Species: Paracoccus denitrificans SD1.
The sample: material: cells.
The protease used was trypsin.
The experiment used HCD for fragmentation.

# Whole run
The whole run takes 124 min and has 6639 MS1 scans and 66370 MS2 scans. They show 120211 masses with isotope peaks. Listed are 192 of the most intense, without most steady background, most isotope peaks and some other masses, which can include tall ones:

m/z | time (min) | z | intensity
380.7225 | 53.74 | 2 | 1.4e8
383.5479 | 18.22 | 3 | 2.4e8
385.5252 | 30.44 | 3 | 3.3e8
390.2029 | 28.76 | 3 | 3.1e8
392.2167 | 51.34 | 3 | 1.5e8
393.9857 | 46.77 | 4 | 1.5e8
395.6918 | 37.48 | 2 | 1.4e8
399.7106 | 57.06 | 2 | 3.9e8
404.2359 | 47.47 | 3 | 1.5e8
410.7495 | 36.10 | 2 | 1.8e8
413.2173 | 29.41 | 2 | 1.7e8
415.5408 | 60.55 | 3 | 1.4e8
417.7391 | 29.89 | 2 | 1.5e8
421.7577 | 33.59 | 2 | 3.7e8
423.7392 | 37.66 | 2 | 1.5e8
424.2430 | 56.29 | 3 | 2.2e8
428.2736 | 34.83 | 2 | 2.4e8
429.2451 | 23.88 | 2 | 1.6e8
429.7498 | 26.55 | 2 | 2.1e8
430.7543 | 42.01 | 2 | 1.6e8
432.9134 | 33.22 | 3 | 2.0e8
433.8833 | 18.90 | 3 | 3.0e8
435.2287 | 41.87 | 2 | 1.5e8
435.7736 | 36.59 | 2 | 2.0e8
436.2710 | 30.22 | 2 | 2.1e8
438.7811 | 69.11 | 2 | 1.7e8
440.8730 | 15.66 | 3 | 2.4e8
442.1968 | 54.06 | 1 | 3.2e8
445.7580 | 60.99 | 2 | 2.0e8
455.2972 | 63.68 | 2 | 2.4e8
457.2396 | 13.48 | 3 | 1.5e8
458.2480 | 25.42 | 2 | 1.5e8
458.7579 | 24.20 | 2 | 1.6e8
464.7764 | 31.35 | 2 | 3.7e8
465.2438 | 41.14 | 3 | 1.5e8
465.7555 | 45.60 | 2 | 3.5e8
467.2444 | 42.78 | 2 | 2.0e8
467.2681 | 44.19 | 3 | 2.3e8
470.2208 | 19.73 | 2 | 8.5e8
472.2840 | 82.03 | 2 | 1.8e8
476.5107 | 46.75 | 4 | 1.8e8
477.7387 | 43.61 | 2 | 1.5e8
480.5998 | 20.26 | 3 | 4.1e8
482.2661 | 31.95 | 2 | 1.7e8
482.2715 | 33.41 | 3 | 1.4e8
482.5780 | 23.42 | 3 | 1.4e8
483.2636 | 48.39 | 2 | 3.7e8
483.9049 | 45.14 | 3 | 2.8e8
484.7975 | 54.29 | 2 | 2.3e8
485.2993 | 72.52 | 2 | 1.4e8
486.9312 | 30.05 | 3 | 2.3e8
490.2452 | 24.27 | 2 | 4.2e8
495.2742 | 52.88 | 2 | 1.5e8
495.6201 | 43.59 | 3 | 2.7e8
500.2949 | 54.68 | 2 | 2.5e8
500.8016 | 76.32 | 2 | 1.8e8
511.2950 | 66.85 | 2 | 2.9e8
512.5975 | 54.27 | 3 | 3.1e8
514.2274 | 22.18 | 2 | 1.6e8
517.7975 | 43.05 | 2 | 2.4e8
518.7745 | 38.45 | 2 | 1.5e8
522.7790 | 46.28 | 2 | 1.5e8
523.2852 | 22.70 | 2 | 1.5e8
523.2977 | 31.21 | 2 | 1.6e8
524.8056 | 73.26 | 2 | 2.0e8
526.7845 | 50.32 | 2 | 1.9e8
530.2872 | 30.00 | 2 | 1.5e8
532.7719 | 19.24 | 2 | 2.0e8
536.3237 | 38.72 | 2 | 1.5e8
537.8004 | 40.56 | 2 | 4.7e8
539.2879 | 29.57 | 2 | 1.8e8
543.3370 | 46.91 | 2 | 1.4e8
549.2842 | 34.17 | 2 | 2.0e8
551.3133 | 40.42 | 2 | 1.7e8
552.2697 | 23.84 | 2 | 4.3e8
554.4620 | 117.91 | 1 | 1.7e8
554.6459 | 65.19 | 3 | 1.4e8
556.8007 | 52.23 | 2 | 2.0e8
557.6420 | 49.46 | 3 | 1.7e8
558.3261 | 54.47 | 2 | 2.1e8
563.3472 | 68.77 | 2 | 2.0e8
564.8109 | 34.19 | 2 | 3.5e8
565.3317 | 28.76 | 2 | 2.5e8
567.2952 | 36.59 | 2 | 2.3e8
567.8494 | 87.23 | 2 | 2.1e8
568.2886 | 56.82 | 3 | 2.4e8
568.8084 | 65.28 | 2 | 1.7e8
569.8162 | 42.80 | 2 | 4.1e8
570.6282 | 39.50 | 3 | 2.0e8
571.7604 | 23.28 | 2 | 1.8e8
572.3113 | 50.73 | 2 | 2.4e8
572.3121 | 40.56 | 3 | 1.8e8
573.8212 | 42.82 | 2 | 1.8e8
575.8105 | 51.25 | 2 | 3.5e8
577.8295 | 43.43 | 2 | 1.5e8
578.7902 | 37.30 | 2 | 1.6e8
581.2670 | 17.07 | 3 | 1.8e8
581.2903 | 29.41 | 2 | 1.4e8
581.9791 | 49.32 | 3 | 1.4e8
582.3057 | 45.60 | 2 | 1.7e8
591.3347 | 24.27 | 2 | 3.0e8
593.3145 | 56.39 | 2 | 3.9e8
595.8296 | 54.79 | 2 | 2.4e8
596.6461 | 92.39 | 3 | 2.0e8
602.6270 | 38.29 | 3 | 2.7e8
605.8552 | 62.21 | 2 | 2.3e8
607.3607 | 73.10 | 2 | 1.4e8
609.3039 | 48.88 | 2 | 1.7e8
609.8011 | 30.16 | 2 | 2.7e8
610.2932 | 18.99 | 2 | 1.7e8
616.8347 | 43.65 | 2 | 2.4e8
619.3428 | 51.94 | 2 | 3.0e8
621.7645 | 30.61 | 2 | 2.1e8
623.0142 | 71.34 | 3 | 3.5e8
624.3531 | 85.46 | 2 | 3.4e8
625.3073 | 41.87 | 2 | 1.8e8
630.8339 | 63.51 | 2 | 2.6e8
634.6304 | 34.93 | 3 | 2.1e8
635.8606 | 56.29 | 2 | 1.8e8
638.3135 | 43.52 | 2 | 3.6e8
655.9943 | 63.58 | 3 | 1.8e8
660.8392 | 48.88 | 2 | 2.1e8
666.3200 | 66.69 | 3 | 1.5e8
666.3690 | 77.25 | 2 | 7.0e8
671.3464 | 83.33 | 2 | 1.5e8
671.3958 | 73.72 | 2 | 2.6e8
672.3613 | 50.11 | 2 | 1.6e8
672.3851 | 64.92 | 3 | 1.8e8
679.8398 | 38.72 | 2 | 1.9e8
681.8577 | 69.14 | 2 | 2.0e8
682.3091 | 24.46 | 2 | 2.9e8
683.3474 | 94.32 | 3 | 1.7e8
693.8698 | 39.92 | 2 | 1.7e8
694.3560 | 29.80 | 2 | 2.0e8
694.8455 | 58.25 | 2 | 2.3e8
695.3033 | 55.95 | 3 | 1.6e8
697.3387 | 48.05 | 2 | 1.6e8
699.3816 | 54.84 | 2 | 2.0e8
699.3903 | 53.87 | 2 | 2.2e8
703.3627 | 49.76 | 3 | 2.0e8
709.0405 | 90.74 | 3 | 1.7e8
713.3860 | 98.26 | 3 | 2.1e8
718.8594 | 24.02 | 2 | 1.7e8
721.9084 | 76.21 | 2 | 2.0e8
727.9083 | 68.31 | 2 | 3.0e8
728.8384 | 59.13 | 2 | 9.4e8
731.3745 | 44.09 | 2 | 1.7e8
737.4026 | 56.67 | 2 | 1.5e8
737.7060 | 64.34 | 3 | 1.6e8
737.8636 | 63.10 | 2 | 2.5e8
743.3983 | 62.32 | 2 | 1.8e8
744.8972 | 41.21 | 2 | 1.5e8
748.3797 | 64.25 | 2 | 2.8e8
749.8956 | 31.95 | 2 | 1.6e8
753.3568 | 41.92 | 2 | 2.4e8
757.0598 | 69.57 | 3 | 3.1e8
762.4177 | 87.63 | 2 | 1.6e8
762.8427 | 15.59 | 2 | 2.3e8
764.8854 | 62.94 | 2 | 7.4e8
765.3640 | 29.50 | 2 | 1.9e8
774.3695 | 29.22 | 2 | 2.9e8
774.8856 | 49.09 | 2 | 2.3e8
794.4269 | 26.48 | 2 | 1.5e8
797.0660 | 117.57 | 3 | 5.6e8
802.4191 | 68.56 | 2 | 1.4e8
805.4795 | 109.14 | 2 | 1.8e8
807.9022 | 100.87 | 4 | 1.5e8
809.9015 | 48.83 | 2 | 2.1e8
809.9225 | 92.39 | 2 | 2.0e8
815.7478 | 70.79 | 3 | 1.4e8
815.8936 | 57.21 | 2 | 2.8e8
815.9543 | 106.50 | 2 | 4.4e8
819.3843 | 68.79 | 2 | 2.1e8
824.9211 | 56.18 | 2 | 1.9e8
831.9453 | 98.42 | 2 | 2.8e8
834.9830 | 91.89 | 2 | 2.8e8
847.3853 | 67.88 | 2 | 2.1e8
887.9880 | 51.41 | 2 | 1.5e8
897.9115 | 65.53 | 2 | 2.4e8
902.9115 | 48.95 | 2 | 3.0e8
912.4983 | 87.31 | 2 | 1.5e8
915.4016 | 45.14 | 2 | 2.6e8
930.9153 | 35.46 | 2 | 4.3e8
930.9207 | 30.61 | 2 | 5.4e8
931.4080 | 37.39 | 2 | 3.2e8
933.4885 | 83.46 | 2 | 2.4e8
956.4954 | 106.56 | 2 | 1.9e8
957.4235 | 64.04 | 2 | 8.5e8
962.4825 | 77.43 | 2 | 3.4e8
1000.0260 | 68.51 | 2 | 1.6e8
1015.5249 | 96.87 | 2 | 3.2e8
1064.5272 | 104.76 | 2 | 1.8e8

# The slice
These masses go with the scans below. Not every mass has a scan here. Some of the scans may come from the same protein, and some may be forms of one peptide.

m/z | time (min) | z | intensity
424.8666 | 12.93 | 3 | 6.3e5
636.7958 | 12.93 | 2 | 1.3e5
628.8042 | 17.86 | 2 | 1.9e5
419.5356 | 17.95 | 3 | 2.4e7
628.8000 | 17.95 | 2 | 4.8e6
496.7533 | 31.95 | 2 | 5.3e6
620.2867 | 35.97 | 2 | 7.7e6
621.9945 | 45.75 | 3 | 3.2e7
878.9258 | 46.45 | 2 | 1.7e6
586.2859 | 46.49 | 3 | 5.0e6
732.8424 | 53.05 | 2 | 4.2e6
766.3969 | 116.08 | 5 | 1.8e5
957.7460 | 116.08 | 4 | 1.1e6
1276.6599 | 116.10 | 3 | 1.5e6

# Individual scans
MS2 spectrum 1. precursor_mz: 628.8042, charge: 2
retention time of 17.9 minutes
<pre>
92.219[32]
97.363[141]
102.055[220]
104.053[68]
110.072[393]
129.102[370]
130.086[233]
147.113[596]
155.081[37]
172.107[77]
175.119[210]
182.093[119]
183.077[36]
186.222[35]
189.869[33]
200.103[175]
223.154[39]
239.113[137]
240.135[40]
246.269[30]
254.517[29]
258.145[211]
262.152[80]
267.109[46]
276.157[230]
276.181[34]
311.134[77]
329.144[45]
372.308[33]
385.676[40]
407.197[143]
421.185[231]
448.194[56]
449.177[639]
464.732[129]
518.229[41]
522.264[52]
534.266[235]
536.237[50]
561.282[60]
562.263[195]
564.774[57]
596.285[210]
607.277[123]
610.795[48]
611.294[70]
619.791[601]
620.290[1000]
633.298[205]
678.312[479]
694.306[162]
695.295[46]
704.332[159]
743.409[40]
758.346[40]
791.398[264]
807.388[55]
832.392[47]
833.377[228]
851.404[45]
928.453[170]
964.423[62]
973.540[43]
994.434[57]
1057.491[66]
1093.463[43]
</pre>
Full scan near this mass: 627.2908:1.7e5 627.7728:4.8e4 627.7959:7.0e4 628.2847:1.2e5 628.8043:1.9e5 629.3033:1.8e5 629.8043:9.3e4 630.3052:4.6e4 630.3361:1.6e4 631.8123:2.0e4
Assignments: 620.290 [p-NH3²⁺], 449.177 [b4-NH3], 619.791 [p-H2O²⁺], 147.113 [y1], 678.312 [y6], 110.072 [imm H], 129.102 [y1-H2O], 791.398 [y7], 130.086 [y1-NH3], 276.157 [y2], 833.377 [b8-NH3], 102.055 [imm E], 258.145 [y2-H2O], 633.298 [b6-NH3], 562.263 [b5-NH3], 200.103 [b2], 928.453 [y8], 704.332 [b7-NH3], 407.197 [y3], 239.113 [internal EH-CO], 464.732 [y8²⁺], 607.277 [y5], 182.093 [b2-H2O], 172.107 [a2], 311.134 [b3-H2O], 104.053 [imm M], 1057.491 [y9], 964.423 [b9-NH3], 561.282 [b5-H2O], 564.774 [y10²⁺], 448.194 [b4-H2O], 536.237 [y4], 832.392 [b8-H2O], 267.109 [internal EH], 329.144 [b3], 1093.463 [b10-NH3], 518.229 [y4-H2O], 183.077 [b2-NH3]
Top candidate: QAEHIAAEMEK (prob. 90%)
Protein: Glucose-methanol-choline oxidoreductase (Pden_4710, A1BB77)

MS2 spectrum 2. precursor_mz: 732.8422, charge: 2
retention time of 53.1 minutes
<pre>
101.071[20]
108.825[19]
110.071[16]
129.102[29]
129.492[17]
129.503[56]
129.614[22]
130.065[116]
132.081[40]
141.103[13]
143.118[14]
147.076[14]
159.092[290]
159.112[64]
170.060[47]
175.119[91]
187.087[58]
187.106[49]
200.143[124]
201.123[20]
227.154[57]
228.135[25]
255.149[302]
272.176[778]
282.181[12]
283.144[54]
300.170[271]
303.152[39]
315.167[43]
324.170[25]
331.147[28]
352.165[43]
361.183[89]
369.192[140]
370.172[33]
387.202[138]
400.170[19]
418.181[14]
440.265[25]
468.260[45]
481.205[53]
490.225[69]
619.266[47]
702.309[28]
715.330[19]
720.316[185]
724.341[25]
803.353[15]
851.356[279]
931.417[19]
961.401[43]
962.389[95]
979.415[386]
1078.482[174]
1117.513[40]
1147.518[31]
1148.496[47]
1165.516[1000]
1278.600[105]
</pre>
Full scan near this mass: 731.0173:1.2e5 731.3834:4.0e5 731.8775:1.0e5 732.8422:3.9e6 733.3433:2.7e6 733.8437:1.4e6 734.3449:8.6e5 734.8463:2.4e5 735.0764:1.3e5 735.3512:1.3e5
Assignments: 1165.516 [y10], 272.176 [a2], 979.415 [y8], 159.092 [imm W], 851.356 [y7], 300.170 [b2], 720.316 [y6], 1078.482 [y9], 369.192 [b3-H2O], 387.202 [b3], 1278.600 [y11], 962.389 [y8-NH3], 175.119 [y1], 361.183 [y3], 490.225 [y4], 159.112 [internal SV-CO], 481.205 [y8-H2O²⁺], 187.106 [internal SV], 1148.496 [y10-NH3], 619.266 [y5], 468.260 [b4-H2O], 961.401 [y8-H2O], 315.167 [internal SVQ], 702.309 [y6-H2O], 228.135 [internal VQ], 101.071 [imm Q], 201.123 [internal LS]
Top candidate: WLSVQMTEEGER (prob. 99%)
Protein: 3D-(3,5/4)-trihydroxycyclohexane-1,2-dione hydrolase (Pden_1675, A1B2M8)

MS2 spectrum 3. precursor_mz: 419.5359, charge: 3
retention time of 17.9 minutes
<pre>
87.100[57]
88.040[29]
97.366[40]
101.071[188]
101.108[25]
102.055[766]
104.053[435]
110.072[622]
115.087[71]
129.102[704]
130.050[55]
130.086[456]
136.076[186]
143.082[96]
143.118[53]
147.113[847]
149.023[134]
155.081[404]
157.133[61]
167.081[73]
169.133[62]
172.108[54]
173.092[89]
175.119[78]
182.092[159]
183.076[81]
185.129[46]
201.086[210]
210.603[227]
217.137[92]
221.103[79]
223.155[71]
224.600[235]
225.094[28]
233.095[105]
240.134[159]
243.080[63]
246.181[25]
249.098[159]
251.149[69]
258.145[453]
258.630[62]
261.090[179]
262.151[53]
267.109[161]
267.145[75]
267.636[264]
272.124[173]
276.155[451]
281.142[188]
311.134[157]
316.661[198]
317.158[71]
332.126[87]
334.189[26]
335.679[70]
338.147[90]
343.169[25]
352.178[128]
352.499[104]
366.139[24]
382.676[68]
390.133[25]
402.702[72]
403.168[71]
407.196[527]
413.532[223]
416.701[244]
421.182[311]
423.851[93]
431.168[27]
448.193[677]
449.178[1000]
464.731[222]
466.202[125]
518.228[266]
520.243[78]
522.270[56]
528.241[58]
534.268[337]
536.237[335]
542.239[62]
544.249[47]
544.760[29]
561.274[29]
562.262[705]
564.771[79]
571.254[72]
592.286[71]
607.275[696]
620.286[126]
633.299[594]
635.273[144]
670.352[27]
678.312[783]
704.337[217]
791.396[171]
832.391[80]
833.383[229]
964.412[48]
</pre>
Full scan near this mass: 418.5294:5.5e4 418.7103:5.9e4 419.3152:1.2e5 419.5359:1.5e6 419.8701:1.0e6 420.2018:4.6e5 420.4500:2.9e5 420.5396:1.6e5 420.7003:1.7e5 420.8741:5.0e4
Same neutral mass as scan 1, at another charge and at about the same time. Shared peaks include that scan's y2, y3, y4, y5, y6, y7, y8²⁺ and y10²⁺.
Assignments: 449.178 [b4-NH3], 147.113 [y1], 678.312 [y6], 102.055 [imm E], 562.262 [b5-NH3], 129.102 [y1-H2O], 607.275 [y5], 448.193 [b4-H2O], 110.072 [imm H], 633.299 [b6-NH3], 407.196 [y3], 130.086 [y1-NH3], 258.145 [y2-H2O], 276.155 [y2], 104.053 [imm M], 536.237 [y4], 518.228 [y4-H2O], 416.701 [b8-H2O²⁺], 224.600 [b4-H2O²⁺], 833.383 [b8-NH3], 413.532 [p-H2O³⁺], 464.731 [y8²⁺], 704.337 [b7-NH3], 201.086 [internal AE], 316.661 [b6-H2O²⁺], 281.142 [b5-H2O²⁺], 101.071 [a1], 261.090 [internal EM], 272.124 [internal AAE], 791.396 [y7], 267.109 [internal EH], 249.098 [internal EH-H2O], 182.092 [b2-H2O], 311.134 [b3-H2O], 352.178 [b7-H2O²⁺], 466.202 [b4], 233.095 [internal EM-CO], 143.082 [internal AA], 338.147 [internal AEH], 173.092 [internal AE-CO], 332.126 [internal AEM], 183.076 [b2-NH3], 832.391 [b8-H2O], 564.771 [y10²⁺], 520.243 [y9-H2O²⁺], 223.155 [internal HI-CO], 403.168 [internal AAEM], 115.087 [internal AA-CO], 251.149 [internal HI], 243.080 [internal EM-H2O], 157.133 [internal IA-CO], 172.108 [a2], 964.412 [b9-NH3], 185.129 [internal IA], 561.274 [b5-H2O], 225.094 [b4-NH3²⁺], 101.108 [imm K], 390.133 [internal EME]
Top candidate: QAEHIAAEMEK (prob. 99%)
Protein: Glucose-methanol-choline oxidoreductase (Pden_4710, A1BB77)

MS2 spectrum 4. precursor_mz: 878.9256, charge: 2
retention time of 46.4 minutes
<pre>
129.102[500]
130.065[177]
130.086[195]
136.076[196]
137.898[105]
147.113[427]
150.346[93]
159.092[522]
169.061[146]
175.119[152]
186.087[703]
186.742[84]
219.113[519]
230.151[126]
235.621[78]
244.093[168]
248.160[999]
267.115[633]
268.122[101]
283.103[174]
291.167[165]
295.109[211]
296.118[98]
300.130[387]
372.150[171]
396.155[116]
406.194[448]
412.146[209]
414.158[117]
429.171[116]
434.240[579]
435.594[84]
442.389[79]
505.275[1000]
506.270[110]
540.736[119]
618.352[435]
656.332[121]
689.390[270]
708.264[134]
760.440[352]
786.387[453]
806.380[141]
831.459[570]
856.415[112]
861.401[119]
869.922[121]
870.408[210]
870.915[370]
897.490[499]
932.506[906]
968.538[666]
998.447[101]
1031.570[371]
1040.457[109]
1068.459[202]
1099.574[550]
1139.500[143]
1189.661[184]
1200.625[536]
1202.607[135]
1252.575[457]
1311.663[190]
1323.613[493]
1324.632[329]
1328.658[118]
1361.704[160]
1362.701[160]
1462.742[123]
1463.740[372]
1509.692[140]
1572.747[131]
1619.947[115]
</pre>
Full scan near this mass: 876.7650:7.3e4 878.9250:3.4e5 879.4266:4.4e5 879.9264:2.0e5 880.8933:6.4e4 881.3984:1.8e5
Assignments: 505.275 [y4], 248.160 [y2], 186.087 [b2], 968.538 [y9], 434.240 [y3], 1099.574 [y10], 1200.625 [y11], 159.092 [imm W], 129.102 [y1-H2O], 897.490 [y8], 1323.613 [b13], 1252.575 [b12], 786.387 [y14²⁺], 618.352 [y5], 147.113 [y1], 300.130 [b3], 870.915 [p-NH3²⁺ isotope], 760.440 [y7], 689.390 [y6], 870.408 [p-NH3²⁺], 412.146 [b4-NH3], 1068.459 [b10], 130.086 [y1-NH3], 1311.663 [y12-NH3], 283.103 [b3-NH3], 372.150 [internal QNE], 244.093 [internal NE], 169.061 [b2-NH3], 1139.500 [b11], 1509.692 [b14], 230.151 [y2-H2O], 869.922 [p-H2O²⁺], 656.332 [y12-NH3²⁺], 1328.658 [y12], 429.171 [b4], 1040.457 [a10]
Top candidate: GQNEQTMAHAAIAWTK (prob. 99%)
Protein: 3D-(3,5/4)-trihydroxycyclohexane-1,2-dione hydrolase (Pden_1675, A1B2M8)

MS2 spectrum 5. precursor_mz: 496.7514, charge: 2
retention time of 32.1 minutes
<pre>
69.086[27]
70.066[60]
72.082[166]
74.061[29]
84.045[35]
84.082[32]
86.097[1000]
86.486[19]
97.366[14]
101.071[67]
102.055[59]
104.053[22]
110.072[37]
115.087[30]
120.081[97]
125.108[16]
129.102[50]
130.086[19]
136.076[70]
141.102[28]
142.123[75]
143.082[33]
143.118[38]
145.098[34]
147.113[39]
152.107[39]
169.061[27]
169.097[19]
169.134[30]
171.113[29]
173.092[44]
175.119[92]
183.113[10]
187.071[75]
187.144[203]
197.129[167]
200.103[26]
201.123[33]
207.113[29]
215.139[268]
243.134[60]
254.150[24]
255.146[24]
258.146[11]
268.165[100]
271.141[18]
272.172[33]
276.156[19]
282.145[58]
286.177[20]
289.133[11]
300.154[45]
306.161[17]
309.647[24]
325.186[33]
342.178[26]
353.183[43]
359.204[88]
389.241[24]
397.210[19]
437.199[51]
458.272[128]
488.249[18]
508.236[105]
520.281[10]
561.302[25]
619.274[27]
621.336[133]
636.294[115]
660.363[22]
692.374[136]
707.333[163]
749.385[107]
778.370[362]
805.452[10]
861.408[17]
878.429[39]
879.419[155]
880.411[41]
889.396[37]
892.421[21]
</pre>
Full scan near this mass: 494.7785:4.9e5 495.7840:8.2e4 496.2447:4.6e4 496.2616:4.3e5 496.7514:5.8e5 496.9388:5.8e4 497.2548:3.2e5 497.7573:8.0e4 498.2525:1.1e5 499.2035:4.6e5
Assignments: 86.097 [imm L/I], 778.370 [y7], 215.139 [b2], 187.144 [a2], 197.129 [b2-H2O], 707.333 [y6], 879.419 [y8], 636.294 [y5], 508.236 [y4], 268.165 [b3-H2O], 175.119 [y1], 101.071 [imm Q], 437.199 [y3], 173.092 [internal TA], 84.045 [imm Q-NH3], 145.098 [internal TA-CO], 143.082 [internal AA], 115.087 [internal AA-CO], 74.061 [imm T], 619.274 [y5-NH3], 342.178 [internal AAQA], 200.103 [internal AQ], 104.053 [imm M], 286.177 [b3], 271.141 [internal AAQ], 861.408 [y8-H2O], 306.161 [y2], 289.133 [y2-NH3]
Top candidate: LTAAQAMMR (prob. 90%)
Protein: 3D-(3,5/4)-trihydroxycyclohexane-1,2-dione hydrolase (Pden_1675, A1B2M8)

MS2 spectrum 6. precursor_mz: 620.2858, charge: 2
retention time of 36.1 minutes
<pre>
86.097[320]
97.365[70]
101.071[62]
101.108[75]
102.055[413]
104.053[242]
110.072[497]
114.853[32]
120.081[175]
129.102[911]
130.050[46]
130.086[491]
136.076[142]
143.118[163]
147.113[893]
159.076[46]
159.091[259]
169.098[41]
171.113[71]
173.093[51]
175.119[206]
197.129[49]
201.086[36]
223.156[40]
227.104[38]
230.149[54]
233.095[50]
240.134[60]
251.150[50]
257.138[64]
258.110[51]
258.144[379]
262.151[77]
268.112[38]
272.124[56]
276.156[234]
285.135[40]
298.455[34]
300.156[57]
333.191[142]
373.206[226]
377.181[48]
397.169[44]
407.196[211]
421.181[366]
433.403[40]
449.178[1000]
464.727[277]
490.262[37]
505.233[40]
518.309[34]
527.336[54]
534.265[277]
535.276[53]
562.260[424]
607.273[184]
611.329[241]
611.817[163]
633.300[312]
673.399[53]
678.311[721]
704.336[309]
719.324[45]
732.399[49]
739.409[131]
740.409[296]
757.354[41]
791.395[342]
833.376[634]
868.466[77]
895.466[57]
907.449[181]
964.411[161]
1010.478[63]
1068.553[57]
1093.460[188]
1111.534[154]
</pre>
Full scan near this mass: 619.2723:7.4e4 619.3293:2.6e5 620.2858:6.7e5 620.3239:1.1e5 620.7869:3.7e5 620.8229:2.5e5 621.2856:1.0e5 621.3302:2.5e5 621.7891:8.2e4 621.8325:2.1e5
Relative to scan 3, the neutral mass is about 17.03 Da lighter. The peaks in common include scan 3's y1, y2, y3, y5, y6, y7 and y8²⁺. Moved by the same mass: scan 3's b4 to 449.178.
Assignments: 449.178 [b4], 129.102 [y1-H2O], 147.113 [y1], 678.311 [y6], 833.376 [b8], 110.072 [imm H], 130.086 [y1-NH3], 562.260 [b5], 102.055 [imm E], 258.144 [y2-H2O], 421.181 [a4], 791.395 [y7], 86.097 [imm L/I], 633.300 [b6], 704.336 [b7], 534.265 [a5], 464.727 [y8²⁺], 104.053 [imm M], 276.156 [y2], 407.196 [y3], 1093.460 [b10], 607.273 [y5], 964.411 [b9], 101.108 [imm K], 101.071 [imm Q], 272.124 [internal AAE], 173.093 [internal AE-CO], 251.150 [internal HI], 223.156 [internal HI-CO], 201.086 [internal AE]
Top candidate: (pyro)-QAEHIAAEMEK (prob. 99%)
Protein: Glucose-methanol-choline oxidoreductase (Pden_4710, A1BB77)

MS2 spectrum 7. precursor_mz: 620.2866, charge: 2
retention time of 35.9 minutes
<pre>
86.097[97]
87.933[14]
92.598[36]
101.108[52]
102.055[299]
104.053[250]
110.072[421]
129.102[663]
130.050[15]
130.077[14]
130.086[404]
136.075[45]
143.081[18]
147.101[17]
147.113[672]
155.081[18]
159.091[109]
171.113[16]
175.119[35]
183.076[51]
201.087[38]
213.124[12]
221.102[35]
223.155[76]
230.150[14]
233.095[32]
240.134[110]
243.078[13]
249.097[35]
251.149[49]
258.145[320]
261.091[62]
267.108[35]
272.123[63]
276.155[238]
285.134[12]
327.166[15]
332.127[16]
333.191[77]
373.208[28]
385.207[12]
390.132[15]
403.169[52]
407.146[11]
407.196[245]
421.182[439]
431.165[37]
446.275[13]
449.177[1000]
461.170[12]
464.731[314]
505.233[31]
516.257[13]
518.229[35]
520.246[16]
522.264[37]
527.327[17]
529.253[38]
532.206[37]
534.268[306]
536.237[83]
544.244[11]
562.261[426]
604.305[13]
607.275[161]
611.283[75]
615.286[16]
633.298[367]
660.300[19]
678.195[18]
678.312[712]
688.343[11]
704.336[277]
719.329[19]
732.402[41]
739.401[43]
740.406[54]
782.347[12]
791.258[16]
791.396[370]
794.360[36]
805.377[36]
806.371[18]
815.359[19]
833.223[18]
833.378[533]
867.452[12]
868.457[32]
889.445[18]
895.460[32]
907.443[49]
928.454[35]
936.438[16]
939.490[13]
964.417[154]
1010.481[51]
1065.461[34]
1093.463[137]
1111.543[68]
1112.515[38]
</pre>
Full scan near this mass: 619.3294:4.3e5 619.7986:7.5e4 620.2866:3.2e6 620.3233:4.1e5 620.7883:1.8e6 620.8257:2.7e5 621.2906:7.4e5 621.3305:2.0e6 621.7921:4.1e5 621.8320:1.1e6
Same precursor as scan 6 and at about the same time. The peaks in common include scan 6's b10, y1, y2, y3, y5, y6, y7 and y8²⁺.
Assignments: 449.177 [b4], 678.312 [y6], 147.113 [y1], 129.102 [y1-H2O], 833.378 [b8], 421.182 [a4], 562.261 [b5], 110.072 [imm H], 130.086 [y1-NH3], 791.396 [y7], 633.298 [b6], 258.145 [y2-H2O], 464.731 [y8²⁺], 534.268 [a5], 102.055 [imm E], 704.336 [b7], 104.053 [imm M], 407.196 [y3], 276.155 [y2], 607.275 [y5], 964.417 [b9], 1093.463 [b10], 86.097 [imm L/I], 536.237 [y4], 223.155 [internal HI-CO], 611.283 [p-H2O²⁺], 272.123 [internal AAE], 261.091 [internal EM], 101.108 [imm K], 183.076 [b2], 251.149 [internal HI], 201.087 [internal AE], 529.253 [y9²⁺], 431.165 [b4-H2O], 805.377 [a8], 249.097 [internal EH-H2O], 518.229 [y4-H2O], 267.108 [internal EH], 928.454 [y8], 1065.461 [a10], 233.095 [internal EM-CO], 660.300 [y6-H2O], 155.081 [a2], 143.081 [internal AA], 615.286 [b6-H2O], 332.127 [internal AEM], 520.246 [y9-H2O²⁺], 390.132 [internal EME], 243.078 [internal EM-H2O], 385.207 [internal IAAE], 461.170 [internal AEME]
Top candidate: (pyro)-QAEHIAAEMEK (prob. 99%)
Protein: Glucose-methanol-choline oxidoreductase (Pden_4710, A1BB77)

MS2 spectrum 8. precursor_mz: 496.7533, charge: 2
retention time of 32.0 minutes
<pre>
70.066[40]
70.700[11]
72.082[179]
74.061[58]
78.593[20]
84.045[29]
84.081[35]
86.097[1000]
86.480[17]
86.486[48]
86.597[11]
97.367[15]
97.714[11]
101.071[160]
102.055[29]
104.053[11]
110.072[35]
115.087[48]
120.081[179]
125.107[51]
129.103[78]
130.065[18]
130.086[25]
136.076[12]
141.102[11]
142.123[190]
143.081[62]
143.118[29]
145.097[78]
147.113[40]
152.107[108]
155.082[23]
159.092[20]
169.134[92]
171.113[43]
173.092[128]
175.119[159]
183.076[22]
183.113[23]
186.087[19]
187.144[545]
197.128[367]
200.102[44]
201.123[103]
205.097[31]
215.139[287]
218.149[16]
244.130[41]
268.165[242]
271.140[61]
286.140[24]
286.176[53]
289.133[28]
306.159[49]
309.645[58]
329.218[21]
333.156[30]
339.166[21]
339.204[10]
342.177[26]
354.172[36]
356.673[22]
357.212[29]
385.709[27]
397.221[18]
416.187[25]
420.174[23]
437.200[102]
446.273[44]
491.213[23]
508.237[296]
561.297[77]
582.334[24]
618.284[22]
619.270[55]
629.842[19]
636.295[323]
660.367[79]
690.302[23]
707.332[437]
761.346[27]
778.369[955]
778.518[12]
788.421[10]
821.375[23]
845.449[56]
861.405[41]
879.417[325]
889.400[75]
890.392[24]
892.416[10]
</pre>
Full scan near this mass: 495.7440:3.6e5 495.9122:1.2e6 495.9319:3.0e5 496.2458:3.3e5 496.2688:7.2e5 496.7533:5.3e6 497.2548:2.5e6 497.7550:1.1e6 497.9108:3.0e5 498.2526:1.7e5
The same precursor as scan 5 and at about the same time. The peaks in common include that scan's y1, y2, y3, y4, y5, y6, y7 and y8.
Assignments: 86.097 [imm L/I], 778.369 [y7], 187.144 [a2], 707.332 [y6], 197.128 [b2-H2O], 879.417 [y8], 636.295 [y5], 508.237 [y4], 215.139 [b2], 268.165 [b3-H2O], 101.071 [imm Q], 175.119 [y1], 173.092 [internal TA], 437.200 [y3], 145.097 [internal TA-CO], 143.081 [internal AA], 271.140 [internal AAQ], 74.061 [imm T], 619.270 [y5-NH3], 286.176 [b3], 306.159 [y2], 115.087 [internal AA-CO], 200.102 [internal AQ], 244.130 [internal TAA], 861.405 [y8-H2O], 354.172 [y6²⁺], 357.212 [b4], 84.045 [imm Q-NH3], 289.133 [y2-NH3], 761.346 [y7-NH3], 342.177 [internal AAQA], 420.174 [y3-NH3], 690.302 [y6-NH3], 491.213 [y4-NH3], 155.082 [internal TA-H2O], 329.218 [a4], 104.053 [imm M], 339.204 [b4-H2O]
Top candidate: LTAAQAMMR (prob. 99%)
Protein: 3D-(3,5/4)-trihydroxycyclohexane-1,2-dione hydrolase (Pden_1675, A1B2M8)
Looks chimeric with: FGQVDSALR (2+), giving 205.097 [b2], 333.156 [b3], 446.273 [y4], 561.297 [y5], 660.367 [y6], 788.421 [y7], 845.449 [y8]

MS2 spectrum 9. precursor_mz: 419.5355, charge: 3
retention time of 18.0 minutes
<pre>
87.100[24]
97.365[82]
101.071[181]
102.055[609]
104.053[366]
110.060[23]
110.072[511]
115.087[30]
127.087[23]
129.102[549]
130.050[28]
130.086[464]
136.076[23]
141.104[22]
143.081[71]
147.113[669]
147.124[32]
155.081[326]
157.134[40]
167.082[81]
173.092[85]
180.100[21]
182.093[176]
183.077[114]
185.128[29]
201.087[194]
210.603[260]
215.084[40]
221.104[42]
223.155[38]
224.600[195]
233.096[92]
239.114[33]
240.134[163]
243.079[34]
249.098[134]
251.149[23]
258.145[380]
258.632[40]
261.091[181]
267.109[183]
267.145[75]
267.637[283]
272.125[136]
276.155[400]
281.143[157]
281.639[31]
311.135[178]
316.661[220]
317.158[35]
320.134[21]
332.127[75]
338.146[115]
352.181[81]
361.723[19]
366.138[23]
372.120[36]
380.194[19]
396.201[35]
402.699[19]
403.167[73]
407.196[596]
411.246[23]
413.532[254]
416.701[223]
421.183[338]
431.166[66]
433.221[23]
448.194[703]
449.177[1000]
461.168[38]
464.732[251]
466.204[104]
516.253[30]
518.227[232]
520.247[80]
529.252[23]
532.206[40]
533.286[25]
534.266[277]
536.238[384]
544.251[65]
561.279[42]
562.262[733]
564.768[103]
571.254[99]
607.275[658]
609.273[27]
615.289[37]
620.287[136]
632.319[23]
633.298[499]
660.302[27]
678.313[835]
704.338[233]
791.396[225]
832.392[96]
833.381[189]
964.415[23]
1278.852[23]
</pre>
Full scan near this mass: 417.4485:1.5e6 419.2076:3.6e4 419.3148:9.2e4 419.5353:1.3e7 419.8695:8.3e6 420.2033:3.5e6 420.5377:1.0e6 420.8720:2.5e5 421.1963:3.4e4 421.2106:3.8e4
The same precursor as scan 3 and at about the same time. Shared peaks include that scan's y2, y3, y4, y5, y6, y7, y8²⁺ and y10²⁺.
Assignments: 449.177 [b4-NH3], 678.313 [y6], 562.262 [b5-NH3], 448.194 [b4-H2O], 147.113 [y1], 607.275 [y5], 102.055 [imm E], 407.196 [y3], 129.102 [y1-H2O], 110.072 [imm H], 633.298 [b6-NH3], 130.086 [y1-NH3], 276.155 [y2], 536.238 [y4], 258.145 [y2-H2O], 104.053 [imm M], 413.532 [p-H2O³⁺], 464.732 [y8²⁺], 704.338 [b7-NH3], 518.227 [y4-H2O], 791.396 [y7], 416.701 [b8-H2O²⁺], 316.661 [b6-H2O²⁺], 224.600 [b4-H2O²⁺], 201.087 [internal AE], 833.381 [b8-NH3], 267.109 [internal EH], 101.071 [a1], 261.091 [internal EM], 311.135 [b3-H2O], 182.093 [b2-H2O], 281.143 [b5-H2O²⁺], 272.125 [internal AAE], 249.098 [internal EH-H2O], 338.146 [internal AEH], 183.077 [b2-NH3], 466.204 [b4], 564.768 [y10²⁺], 832.392 [b8-H2O], 233.096 [internal EM-CO], 173.092 [internal AE-CO], 352.181 [b7-H2O²⁺], 520.247 [y9-H2O²⁺], 332.127 [internal AEM], 403.167 [internal AAEM], 143.081 [internal AA], 561.279 [b5-H2O], 157.134 [internal IA-CO], 223.155 [internal HI-CO], 461.168 [internal AEME], 396.201 [y7²⁺], 243.079 [internal EM-H2O], 239.114 [internal EH-CO], 115.087 [internal AA-CO], 185.128 [internal IA], 660.302 [y6-H2O], 251.149 [internal HI], 529.252 [y9²⁺], 632.319 [b6-H2O], 964.415 [b9-NH3], 320.134 [internal AEH-H2O], 380.194 [internal EHI]
Top candidate: QAEHIAAEMEK (prob. 99%)
Protein: Glucose-methanol-choline oxidoreductase (Pden_4710, A1BB77)

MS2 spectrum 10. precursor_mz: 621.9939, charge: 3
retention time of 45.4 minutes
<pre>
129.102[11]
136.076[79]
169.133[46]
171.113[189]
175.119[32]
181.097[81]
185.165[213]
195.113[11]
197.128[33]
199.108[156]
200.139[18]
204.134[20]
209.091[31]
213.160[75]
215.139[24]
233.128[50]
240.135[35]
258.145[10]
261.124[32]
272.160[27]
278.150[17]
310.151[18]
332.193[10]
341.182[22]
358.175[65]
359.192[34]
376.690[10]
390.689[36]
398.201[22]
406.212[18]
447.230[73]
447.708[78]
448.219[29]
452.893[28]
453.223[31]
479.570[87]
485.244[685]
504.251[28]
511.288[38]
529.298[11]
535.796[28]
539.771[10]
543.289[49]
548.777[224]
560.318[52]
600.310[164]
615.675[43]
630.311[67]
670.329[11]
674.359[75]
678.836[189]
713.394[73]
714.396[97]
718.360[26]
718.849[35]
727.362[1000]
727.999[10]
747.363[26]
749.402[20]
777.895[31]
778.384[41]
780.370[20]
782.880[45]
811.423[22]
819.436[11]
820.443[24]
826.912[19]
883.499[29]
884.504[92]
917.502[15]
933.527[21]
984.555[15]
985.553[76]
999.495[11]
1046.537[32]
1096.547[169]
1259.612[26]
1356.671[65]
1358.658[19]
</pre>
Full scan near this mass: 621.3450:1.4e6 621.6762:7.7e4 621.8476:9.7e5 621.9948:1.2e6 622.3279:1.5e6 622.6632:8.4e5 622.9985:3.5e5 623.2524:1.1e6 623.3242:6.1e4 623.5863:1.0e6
Assignments: 727.362 [y13²⁺], 548.777 [y10²⁺], 185.165 [a2], 171.113 [internal LG], 678.836 [y12²⁺], 1096.547 [y10], 199.108 [internal PT], 181.097 [internal PT-H2O], 136.076 [imm Y], 213.160 [b2], 674.359 [y6], 447.230 [y4], 630.311 [y11²⁺], 1356.671 [y12], 358.175 [internal PPY], 560.318 [y5], 233.128 [internal PY-CO], 543.289 [y5-NH3], 718.849 [y13-NH3²⁺], 175.119 [y1], 261.124 [internal PY], 777.895 [y14²⁺], 448.219 [y8-NH3²⁺], 272.160 [internal LGT], 1259.612 [y11], 718.360 [y13-H2O²⁺], 811.423 [y7], 406.212 [y7²⁺], 195.113 [internal PP], 670.329 [y12-NH3²⁺], 999.495 [y9], 539.771 [y10-H2O²⁺]
Top candidate: VLPTPPYPSTHNLGTNR (prob. 99%)
Protein: Glucose-methanol-choline oxidoreductase (Pden_4710, A1BB77)

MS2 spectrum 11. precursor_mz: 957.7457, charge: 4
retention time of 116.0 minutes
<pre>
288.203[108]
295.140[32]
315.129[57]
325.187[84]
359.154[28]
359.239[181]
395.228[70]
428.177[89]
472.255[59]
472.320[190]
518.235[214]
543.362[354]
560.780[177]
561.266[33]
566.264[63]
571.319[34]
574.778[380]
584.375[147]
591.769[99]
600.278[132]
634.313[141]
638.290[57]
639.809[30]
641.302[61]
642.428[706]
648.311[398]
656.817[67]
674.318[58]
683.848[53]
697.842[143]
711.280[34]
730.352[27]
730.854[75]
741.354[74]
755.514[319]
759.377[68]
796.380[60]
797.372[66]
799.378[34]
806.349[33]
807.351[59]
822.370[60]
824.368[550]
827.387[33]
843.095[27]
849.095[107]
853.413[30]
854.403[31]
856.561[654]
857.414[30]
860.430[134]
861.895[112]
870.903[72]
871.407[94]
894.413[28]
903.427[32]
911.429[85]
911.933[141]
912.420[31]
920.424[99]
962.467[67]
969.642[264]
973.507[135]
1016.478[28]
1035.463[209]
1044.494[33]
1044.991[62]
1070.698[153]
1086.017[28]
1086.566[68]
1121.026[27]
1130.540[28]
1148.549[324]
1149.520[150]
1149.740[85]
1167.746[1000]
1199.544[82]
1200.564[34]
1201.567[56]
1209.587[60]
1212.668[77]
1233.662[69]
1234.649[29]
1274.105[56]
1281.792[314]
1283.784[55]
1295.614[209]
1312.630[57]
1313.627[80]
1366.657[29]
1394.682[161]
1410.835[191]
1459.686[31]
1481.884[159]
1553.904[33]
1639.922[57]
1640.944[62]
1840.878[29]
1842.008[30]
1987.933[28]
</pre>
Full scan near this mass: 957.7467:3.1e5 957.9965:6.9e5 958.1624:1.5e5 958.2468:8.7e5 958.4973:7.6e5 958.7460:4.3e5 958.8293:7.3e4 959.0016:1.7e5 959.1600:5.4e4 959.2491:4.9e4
Assignments: 1167.746 [y11], 642.428 [y6], 856.561 [y8], 824.368 [b7], 648.311 [b11²⁺], 574.778 [b10²⁺], 543.362 [y5], 1148.549 [b10], 755.514 [y7], 1281.792 [y12], 969.642 [y9], 518.235 [b9²⁺], 1295.614 [b11], 1035.463 [b9], 1410.835 [y13], 472.320 [y4], 359.239 [y3], 1394.682 [b12], 1481.884 [y14], 1070.698 [y10], 584.375 [y11²⁺], 697.842 [b12²⁺], 911.933 [b17-NH3²⁺], 861.895 [b16-H2O²⁺], 288.203 [y2], 920.424 [b17²⁺], 871.407 [b16²⁺ isotope], 1149.740 [y11-H2O], 911.429 [b17-H2O²⁺], 325.187 [internal IPN], 741.354 [b13²⁺], 870.903 [b16²⁺], 566.264 [b10-NH3²⁺], 1044.991 [b19²⁺ isotope], 807.351 [b7-NH3], 472.255 [internal PNLF], 315.129 [internal AEN], 1639.922 [y16], 1274.105 [b24²⁺], 711.280 [b6], 1200.564 [b23-H2O²⁺], 806.349 [b7-H2O], 1044.494 [b19²⁺], 827.387 [b15²⁺], 1086.017 [b20-H2O²⁺], 359.154 [internal VSDG], 1130.540 [b10-H2O]
Top candidate: WGQSHDIPNLFVSDGSVFTTSAAENPTLTIVALAIR (prob. 99%)
Protein: Glucose-methanol-choline oxidoreductase (Pden_4710, A1BB77)

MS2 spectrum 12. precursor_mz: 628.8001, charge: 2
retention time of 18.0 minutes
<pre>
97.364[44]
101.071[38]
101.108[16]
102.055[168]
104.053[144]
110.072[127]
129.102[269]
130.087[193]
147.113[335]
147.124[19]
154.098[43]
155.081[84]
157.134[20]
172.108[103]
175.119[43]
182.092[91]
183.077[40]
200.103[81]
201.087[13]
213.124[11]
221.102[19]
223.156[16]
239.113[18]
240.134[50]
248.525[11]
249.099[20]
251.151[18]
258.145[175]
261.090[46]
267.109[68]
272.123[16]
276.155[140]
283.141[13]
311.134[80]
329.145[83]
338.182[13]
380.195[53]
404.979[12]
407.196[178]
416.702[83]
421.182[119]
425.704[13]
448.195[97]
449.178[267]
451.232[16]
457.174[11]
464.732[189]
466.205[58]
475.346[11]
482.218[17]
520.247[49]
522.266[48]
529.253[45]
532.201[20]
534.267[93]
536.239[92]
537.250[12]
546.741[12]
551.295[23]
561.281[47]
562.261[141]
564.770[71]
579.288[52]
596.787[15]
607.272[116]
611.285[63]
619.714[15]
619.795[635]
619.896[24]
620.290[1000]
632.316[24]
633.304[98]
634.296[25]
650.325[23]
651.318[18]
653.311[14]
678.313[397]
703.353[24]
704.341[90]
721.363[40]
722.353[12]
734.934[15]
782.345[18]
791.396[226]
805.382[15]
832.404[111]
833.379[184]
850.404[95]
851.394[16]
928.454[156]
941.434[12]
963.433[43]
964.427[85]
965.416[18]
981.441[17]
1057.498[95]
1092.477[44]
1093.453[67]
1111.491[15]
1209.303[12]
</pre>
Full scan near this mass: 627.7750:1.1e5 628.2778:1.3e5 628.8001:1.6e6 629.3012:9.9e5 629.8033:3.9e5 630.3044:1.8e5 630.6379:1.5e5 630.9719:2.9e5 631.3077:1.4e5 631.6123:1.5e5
Same neutral mass as scan 3, at another charge and at about the same time. Shared peaks include that scan's y2, y3, y4, y5, y6, y7, y8²⁺ and y10²⁺.
Assignments: 620.290 [p-NH3²⁺], 619.795 [p-H2O²⁺], 678.313 [y6], 147.113 [y1], 129.102 [y1-H2O], 449.178 [b4-NH3], 791.396 [y7], 130.087 [y1-NH3], 464.732 [y8²⁺], 833.379 [b8-NH3], 407.196 [y3], 258.145 [y2-H2O], 102.055 [imm E], 928.454 [y8], 104.053 [imm M], 562.261 [b5-NH3], 276.155 [y2], 110.072 [imm H], 607.272 [y5], 172.108 [a2], 633.304 [b6-NH3], 448.195 [b4-H2O], 850.404 [b8], 1057.498 [y9], 536.239 [y4], 182.092 [b2-H2O], 704.341 [b7-NH3], 964.427 [b9-NH3], 416.702 [b8-H2O²⁺], 329.145 [b3], 200.103 [b2], 311.134 [b3-H2O], 564.770 [y10²⁺], 267.109 [internal EH], 1093.453 [b10-NH3], 466.205 [b4], 380.195 [internal EHI], 579.288 [b5], 520.247 [y9-H2O²⁺], 561.281 [b5-H2O], 261.090 [internal EM], 529.253 [y9²⁺], 1092.477 [b10-H2O], 963.433 [b9-H2O], 183.077 [b2-NH3], 721.363 [b7], 101.071 [a1], 632.316 [b6-H2O], 703.353 [b7-H2O], 650.325 [b6], 551.295 [a5], 249.099 [internal EH-H2O], 239.113 [internal EH-CO], 251.151 [internal HI], 981.441 [b9], 482.218 [b9-H2O²⁺], 101.108 [imm K], 223.156 [internal HI-CO], 272.123 [internal AAE], 451.232 [internal AEHI], 425.704 [b8²⁺], 201.087 [internal AE], 546.741 [b10-H2O²⁺]
Top candidate: QAEHIAAEMEK (prob. 99%)
Protein: Glucose-methanol-choline oxidoreductase (Pden_4710, A1BB77)

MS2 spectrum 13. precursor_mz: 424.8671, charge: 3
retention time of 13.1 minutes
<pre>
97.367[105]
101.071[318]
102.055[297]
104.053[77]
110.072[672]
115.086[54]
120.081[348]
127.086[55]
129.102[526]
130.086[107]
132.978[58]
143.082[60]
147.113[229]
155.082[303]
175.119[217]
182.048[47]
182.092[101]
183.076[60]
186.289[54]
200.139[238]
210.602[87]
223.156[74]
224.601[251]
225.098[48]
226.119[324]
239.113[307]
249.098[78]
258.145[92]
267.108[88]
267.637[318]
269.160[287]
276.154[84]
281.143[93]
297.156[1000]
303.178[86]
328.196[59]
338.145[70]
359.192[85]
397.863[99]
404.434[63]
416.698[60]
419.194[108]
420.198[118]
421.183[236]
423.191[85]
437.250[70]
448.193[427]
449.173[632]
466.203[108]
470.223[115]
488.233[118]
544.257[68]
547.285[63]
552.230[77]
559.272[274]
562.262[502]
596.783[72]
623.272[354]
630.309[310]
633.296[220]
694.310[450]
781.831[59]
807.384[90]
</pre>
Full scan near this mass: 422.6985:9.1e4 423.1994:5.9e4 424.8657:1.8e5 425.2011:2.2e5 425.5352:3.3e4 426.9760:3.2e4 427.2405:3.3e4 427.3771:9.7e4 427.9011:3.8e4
Relative to scan 1, the neutral mass is about 15.99 Da heavier. The peaks in common include that scan's y1 and y2. Shifted by that mass: that scan's y3 to 423.191, y4 to 552.230, y5 to 623.272, y6 to 694.310, y7 to 807.384.
Assignments: 110.072 [imm H], 449.173 [b4-NH3], 129.102 [y1-H2O], 562.262 [b5-NH3], 694.310 [y6], 448.193 [b4-H2O], 623.272 [y5], 101.071 [a1], 630.309 [y6-CH4SO], 239.113 [internal EH-CO], 102.055 [imm E], 559.272 [y5-CH4SO], 224.601 [b4-H2O²⁺], 147.113 [y1], 633.296 [b6-NH3], 488.233 [y4-CH4SO], 466.203 [b4], 419.194 [p-NH3³⁺], 130.086 [y1-NH3], 182.092 [b2-H2O], 281.143 [b5-H2O²⁺], 258.145 [y2-H2O], 807.384 [y7], 267.108 [internal EH], 423.191 [y3], 359.192 [y3-CH4SO], 276.154 [y2], 249.098 [internal EH-H2O], 552.230 [y4], 104.053 [imm M], 338.145 [internal AEH], 416.698 [b8-H2O²⁺], 143.082 [internal AA], 183.076 [b2-NH3], 115.086 [internal AA-CO]
Top candidate: QAEHIAAEM(ox)EK (prob. 99%)
Protein: Glucose-methanol-choline oxidoreductase (Pden_4710, A1BB77)

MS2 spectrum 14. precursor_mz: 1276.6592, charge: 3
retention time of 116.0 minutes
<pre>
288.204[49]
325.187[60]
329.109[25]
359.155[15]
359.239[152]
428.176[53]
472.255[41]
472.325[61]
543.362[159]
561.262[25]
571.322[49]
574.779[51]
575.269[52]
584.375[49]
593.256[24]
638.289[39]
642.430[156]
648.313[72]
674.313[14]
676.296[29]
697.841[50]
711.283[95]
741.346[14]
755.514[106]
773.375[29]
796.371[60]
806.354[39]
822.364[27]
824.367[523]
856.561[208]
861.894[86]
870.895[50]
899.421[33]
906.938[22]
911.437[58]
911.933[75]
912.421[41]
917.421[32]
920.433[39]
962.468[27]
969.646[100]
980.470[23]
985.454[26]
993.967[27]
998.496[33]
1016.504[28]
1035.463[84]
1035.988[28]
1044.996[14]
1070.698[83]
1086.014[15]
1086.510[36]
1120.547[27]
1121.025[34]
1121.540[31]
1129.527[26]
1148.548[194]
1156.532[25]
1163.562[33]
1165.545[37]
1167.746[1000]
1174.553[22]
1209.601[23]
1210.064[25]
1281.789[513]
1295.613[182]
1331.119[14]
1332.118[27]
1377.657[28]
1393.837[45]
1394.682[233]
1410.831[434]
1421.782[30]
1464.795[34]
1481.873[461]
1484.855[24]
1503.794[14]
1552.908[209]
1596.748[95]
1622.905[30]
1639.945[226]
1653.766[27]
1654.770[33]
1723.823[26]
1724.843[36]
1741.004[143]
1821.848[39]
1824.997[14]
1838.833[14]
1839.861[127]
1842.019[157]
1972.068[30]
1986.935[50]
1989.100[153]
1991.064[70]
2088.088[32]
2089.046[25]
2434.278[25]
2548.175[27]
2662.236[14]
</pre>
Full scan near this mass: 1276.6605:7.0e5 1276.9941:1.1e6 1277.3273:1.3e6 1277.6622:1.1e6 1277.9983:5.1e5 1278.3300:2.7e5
Same neutral mass as scan 11, at another charge and at about the same time. Shared peaks include that scan's y9, y10, y11, y11²⁺, y12, y13, y14 and y16.
Assignments: 1167.746 [y11], 824.367 [b7], 1281.789 [y12], 1481.873 [y14], 1410.831 [y13], 1394.682 [b12], 1639.945 [y16], 1552.908 [y15], 856.561 [y8], 1148.548 [b10], 1295.613 [b11], 543.362 [y5], 1842.019 [y18], 642.430 [y6], 1989.100 [y19], 359.239 [y3], 1741.004 [y17], 1839.861 [b17], 755.514 [y7], 969.646 [y9], 711.283 [b6], 1596.748 [b14], 861.894 [b16-H2O²⁺], 1035.463 [b9], 1070.698 [y10], 911.933 [b17-NH3²⁺], 648.313 [b11²⁺], 472.325 [y4], 325.187 [internal IPN], 796.371 [a7], 911.437 [b17-H2O²⁺], 574.779 [b10²⁺], 1986.935 [b18], 697.841 [b12²⁺], 870.895 [b16²⁺], 288.204 [y2], 584.375 [y11²⁺], 571.322 [internal PNLFV], 472.255 [internal PNLF], 806.354 [b7-H2O], 1821.848 [b17-H2O], 920.433 [b17²⁺], 1165.545 [b22-NH3²⁺], 1086.510 [b20-NH3²⁺], 1654.770 [b15 isotope], 1121.540 [a10 isotope], 1972.068 [y19-NH3], 1622.905 [y16-NH3], 1035.988 [b19-NH3²⁺], 1377.657 [b12-NH3], 1120.547 [a10], 993.967 [b18²⁺], 1653.766 [b15], 1129.527 [b21-H2O²⁺], 985.454 [b18-NH3²⁺], 2434.278 [y24], 359.155 [internal VSDG], 1086.014 [b20-H2O²⁺], 1824.997 [y18-NH3], 1331.119 [b25²⁺]
Top candidate: WGQSHDIPNLFVSDGSVFTTSAAENPTLTIVALAIR (prob. 99%)
Protein: Glucose-methanol-choline oxidoreductase (Pden_4710, A1BB77)

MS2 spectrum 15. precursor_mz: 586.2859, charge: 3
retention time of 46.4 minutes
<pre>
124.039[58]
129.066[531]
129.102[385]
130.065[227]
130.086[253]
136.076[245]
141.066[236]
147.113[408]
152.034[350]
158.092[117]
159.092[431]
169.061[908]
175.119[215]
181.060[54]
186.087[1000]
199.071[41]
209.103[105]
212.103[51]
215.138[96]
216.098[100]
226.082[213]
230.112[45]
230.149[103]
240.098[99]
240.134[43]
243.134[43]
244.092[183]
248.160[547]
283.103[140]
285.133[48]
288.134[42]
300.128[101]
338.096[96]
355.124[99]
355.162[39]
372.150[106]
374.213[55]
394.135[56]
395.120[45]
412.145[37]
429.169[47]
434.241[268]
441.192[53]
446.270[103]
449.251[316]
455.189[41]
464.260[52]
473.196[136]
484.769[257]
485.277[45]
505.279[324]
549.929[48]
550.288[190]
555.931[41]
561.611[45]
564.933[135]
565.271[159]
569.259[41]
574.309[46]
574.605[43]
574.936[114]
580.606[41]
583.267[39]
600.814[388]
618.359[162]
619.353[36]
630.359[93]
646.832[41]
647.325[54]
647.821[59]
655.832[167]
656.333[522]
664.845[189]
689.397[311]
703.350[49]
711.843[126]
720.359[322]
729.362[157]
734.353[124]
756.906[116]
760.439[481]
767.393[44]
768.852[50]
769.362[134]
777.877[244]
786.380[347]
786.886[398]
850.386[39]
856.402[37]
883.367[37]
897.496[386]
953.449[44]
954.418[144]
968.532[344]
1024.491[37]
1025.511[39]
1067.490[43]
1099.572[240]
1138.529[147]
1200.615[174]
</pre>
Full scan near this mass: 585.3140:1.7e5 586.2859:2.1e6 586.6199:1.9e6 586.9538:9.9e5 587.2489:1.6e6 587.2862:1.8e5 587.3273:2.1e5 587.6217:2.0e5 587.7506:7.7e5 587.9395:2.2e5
The same neutral mass as scan 4, at another charge and at about the same time. The peaks in common include that scan's y5, y6, y7, y8, y9, y10, y11 and y14²⁺.
Assignments: 186.087 [b2], 169.061 [b2-NH3], 248.160 [y2], 656.333 [y12-NH3²⁺], 760.439 [y7], 159.092 [imm W], 147.113 [y1], 786.886 [y14²⁺ isotope], 600.814 [y11²⁺], 897.496 [y8], 129.102 [y1-H2O], 786.380 [y14²⁺], 968.532 [y9], 505.279 [y4], 720.359 [y13-H2O²⁺], 449.251 [y8²⁺], 689.397 [y6], 434.241 [y3], 484.769 [y9²⁺], 130.086 [y1-NH3], 777.877 [y14-NH3²⁺], 1099.572 [y10], 226.082 [internal NE-H2O], 550.288 [y10²⁺], 664.845 [y12²⁺], 244.092 [internal NE], 1200.615 [y11], 655.832 [y12-H2O²⁺], 618.359 [y5], 729.362 [y13²⁺], 283.103 [b3-NH3], 473.196 [internal NEQT], 158.092 [a2], 372.150 [internal QNE], 209.103 [internal AH], 230.149 [y2-H2O], 300.128 [b3], 216.098 [internal NE-CO], 441.192 [internal TMAH], 212.103 [internal QT-H2O], 429.169 [b4], 230.112 [internal QT], 288.134 [internal WT], 580.606 [p-NH3³⁺], 412.145 [b4-NH3]
Top candidate: GQNEQTMAHAAIAWTK (prob. 99%)
Protein: 3D-(3,5/4)-trihydroxycyclohexane-1,2-dione hydrolase (Pden_1675, A1B2M8)

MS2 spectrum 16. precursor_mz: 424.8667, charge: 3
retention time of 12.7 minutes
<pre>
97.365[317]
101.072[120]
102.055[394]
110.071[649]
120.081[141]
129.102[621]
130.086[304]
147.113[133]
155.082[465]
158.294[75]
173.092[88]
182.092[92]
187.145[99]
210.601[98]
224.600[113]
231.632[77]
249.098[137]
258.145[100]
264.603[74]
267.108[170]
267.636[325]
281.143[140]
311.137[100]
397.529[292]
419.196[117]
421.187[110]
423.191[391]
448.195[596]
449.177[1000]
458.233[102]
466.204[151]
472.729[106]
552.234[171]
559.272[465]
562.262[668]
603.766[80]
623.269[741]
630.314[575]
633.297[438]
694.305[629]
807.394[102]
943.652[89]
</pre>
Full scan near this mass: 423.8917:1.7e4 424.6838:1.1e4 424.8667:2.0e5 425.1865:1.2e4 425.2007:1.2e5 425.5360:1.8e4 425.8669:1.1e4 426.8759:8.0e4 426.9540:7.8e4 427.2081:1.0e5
The same precursor as scan 13 and at about the same time. Recurring here: scan 13's b4, y1, y3, y4, y5, y6 and y7.
Assignments: 449.177 [b4-NH3], 623.269 [y5], 562.262 [b5-NH3], 110.071 [imm H], 694.305 [y6], 129.102 [y1-H2O], 448.195 [b4-H2O], 559.272 [y5-CH4SO], 633.297 [b6-NH3], 102.055 [imm E], 423.191 [y3], 130.086 [y1-NH3], 552.234 [y4], 267.108 [internal EH], 466.204 [b4], 281.143 [b5-H2O²⁺], 249.098 [internal EH-H2O], 147.113 [y1], 101.072 [a1], 419.196 [p-NH3³⁺], 224.600 [b4-H2O²⁺], 472.729 [y8²⁺], 807.394 [y7], 311.137 [b3-H2O], 258.145 [y2-H2O], 182.092 [b2-H2O]
Top candidate: QAEHIAAEM(ox)EK (prob. 99%)
Protein: Glucose-methanol-choline oxidoreductase (Pden_4710, A1BB77)

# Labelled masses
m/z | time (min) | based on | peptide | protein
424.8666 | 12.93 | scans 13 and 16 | QAEHIAAEM(ox)EK | Glucose-methanol-choline oxidoreductase (A1BB77)
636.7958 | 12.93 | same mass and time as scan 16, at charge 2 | QAEHIAAEM(ox)EK | Glucose-methanol-choline oxidoreductase (A1BB77)
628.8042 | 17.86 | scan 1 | QAEHIAAEMEK | Glucose-methanol-choline oxidoreductase (A1BB77)
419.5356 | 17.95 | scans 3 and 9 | QAEHIAAEMEK | Glucose-methanol-choline oxidoreductase (A1BB77)
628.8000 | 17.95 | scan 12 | QAEHIAAEMEK | Glucose-methanol-choline oxidoreductase (A1BB77)
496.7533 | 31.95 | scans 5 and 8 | LTAAQAMMR | 3D-(3,5/4)-trihydroxycyclohexane-1,2-dione hydrolase (A1B2M8)
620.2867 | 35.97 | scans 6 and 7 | (pyro)-QAEHIAAEMEK | Glucose-methanol-choline oxidoreductase (A1BB77)
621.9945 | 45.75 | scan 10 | VLPTPPYPSTHNLGTNR | Glucose-methanol-choline oxidoreductase (A1BB77)
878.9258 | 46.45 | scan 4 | GQNEQTMAHAAIAWTK | 3D-(3,5/4)-trihydroxycyclohexane-1,2-dione hydrolase (A1B2M8)
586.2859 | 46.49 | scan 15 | GQNEQTMAHAAIAWTK | 3D-(3,5/4)-trihydroxycyclohexane-1,2-dione hydrolase (A1B2M8)
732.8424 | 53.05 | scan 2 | WLSVQMTEEGER | 3D-(3,5/4)-trihydroxycyclohexane-1,2-dione hydrolase (A1B2M8)
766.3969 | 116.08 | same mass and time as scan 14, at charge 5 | WGQSHDIPNLFVSDGSVFTTSAAENPTLTIVALAIR | Glucose-methanol-choline oxidoreductase (A1BB77)
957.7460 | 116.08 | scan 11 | WGQSHDIPNLFVSDGSVFTTSAAENPTLTIVALAIR | Glucose-methanol-choline oxidoreductase (A1BB77)
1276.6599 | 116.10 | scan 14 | WGQSHDIPNLFVSDGSVFTTSAAENPTLTIVALAIR | Glucose-methanol-choline oxidoreductase (A1BB77)

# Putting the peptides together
- Scans 1, 3, 6, 7, 9, 10, 11, 12, 13, 14 and 16: 3 peptides of Glucose-methanol-choline oxidoreductase (Pden_4710, A1BB77). These scans cover residues 448-464 and 477-523 of its 526 residues.
- Scans 2, 4, 5, 8 and 15: 3 peptides of 3D-(3,5/4)-trihydroxycyclohexane-1,2-dione hydrolase (Pden_1675, A1B2M8). These scans cover residues 7-27 and 60-75 of its 609 residues.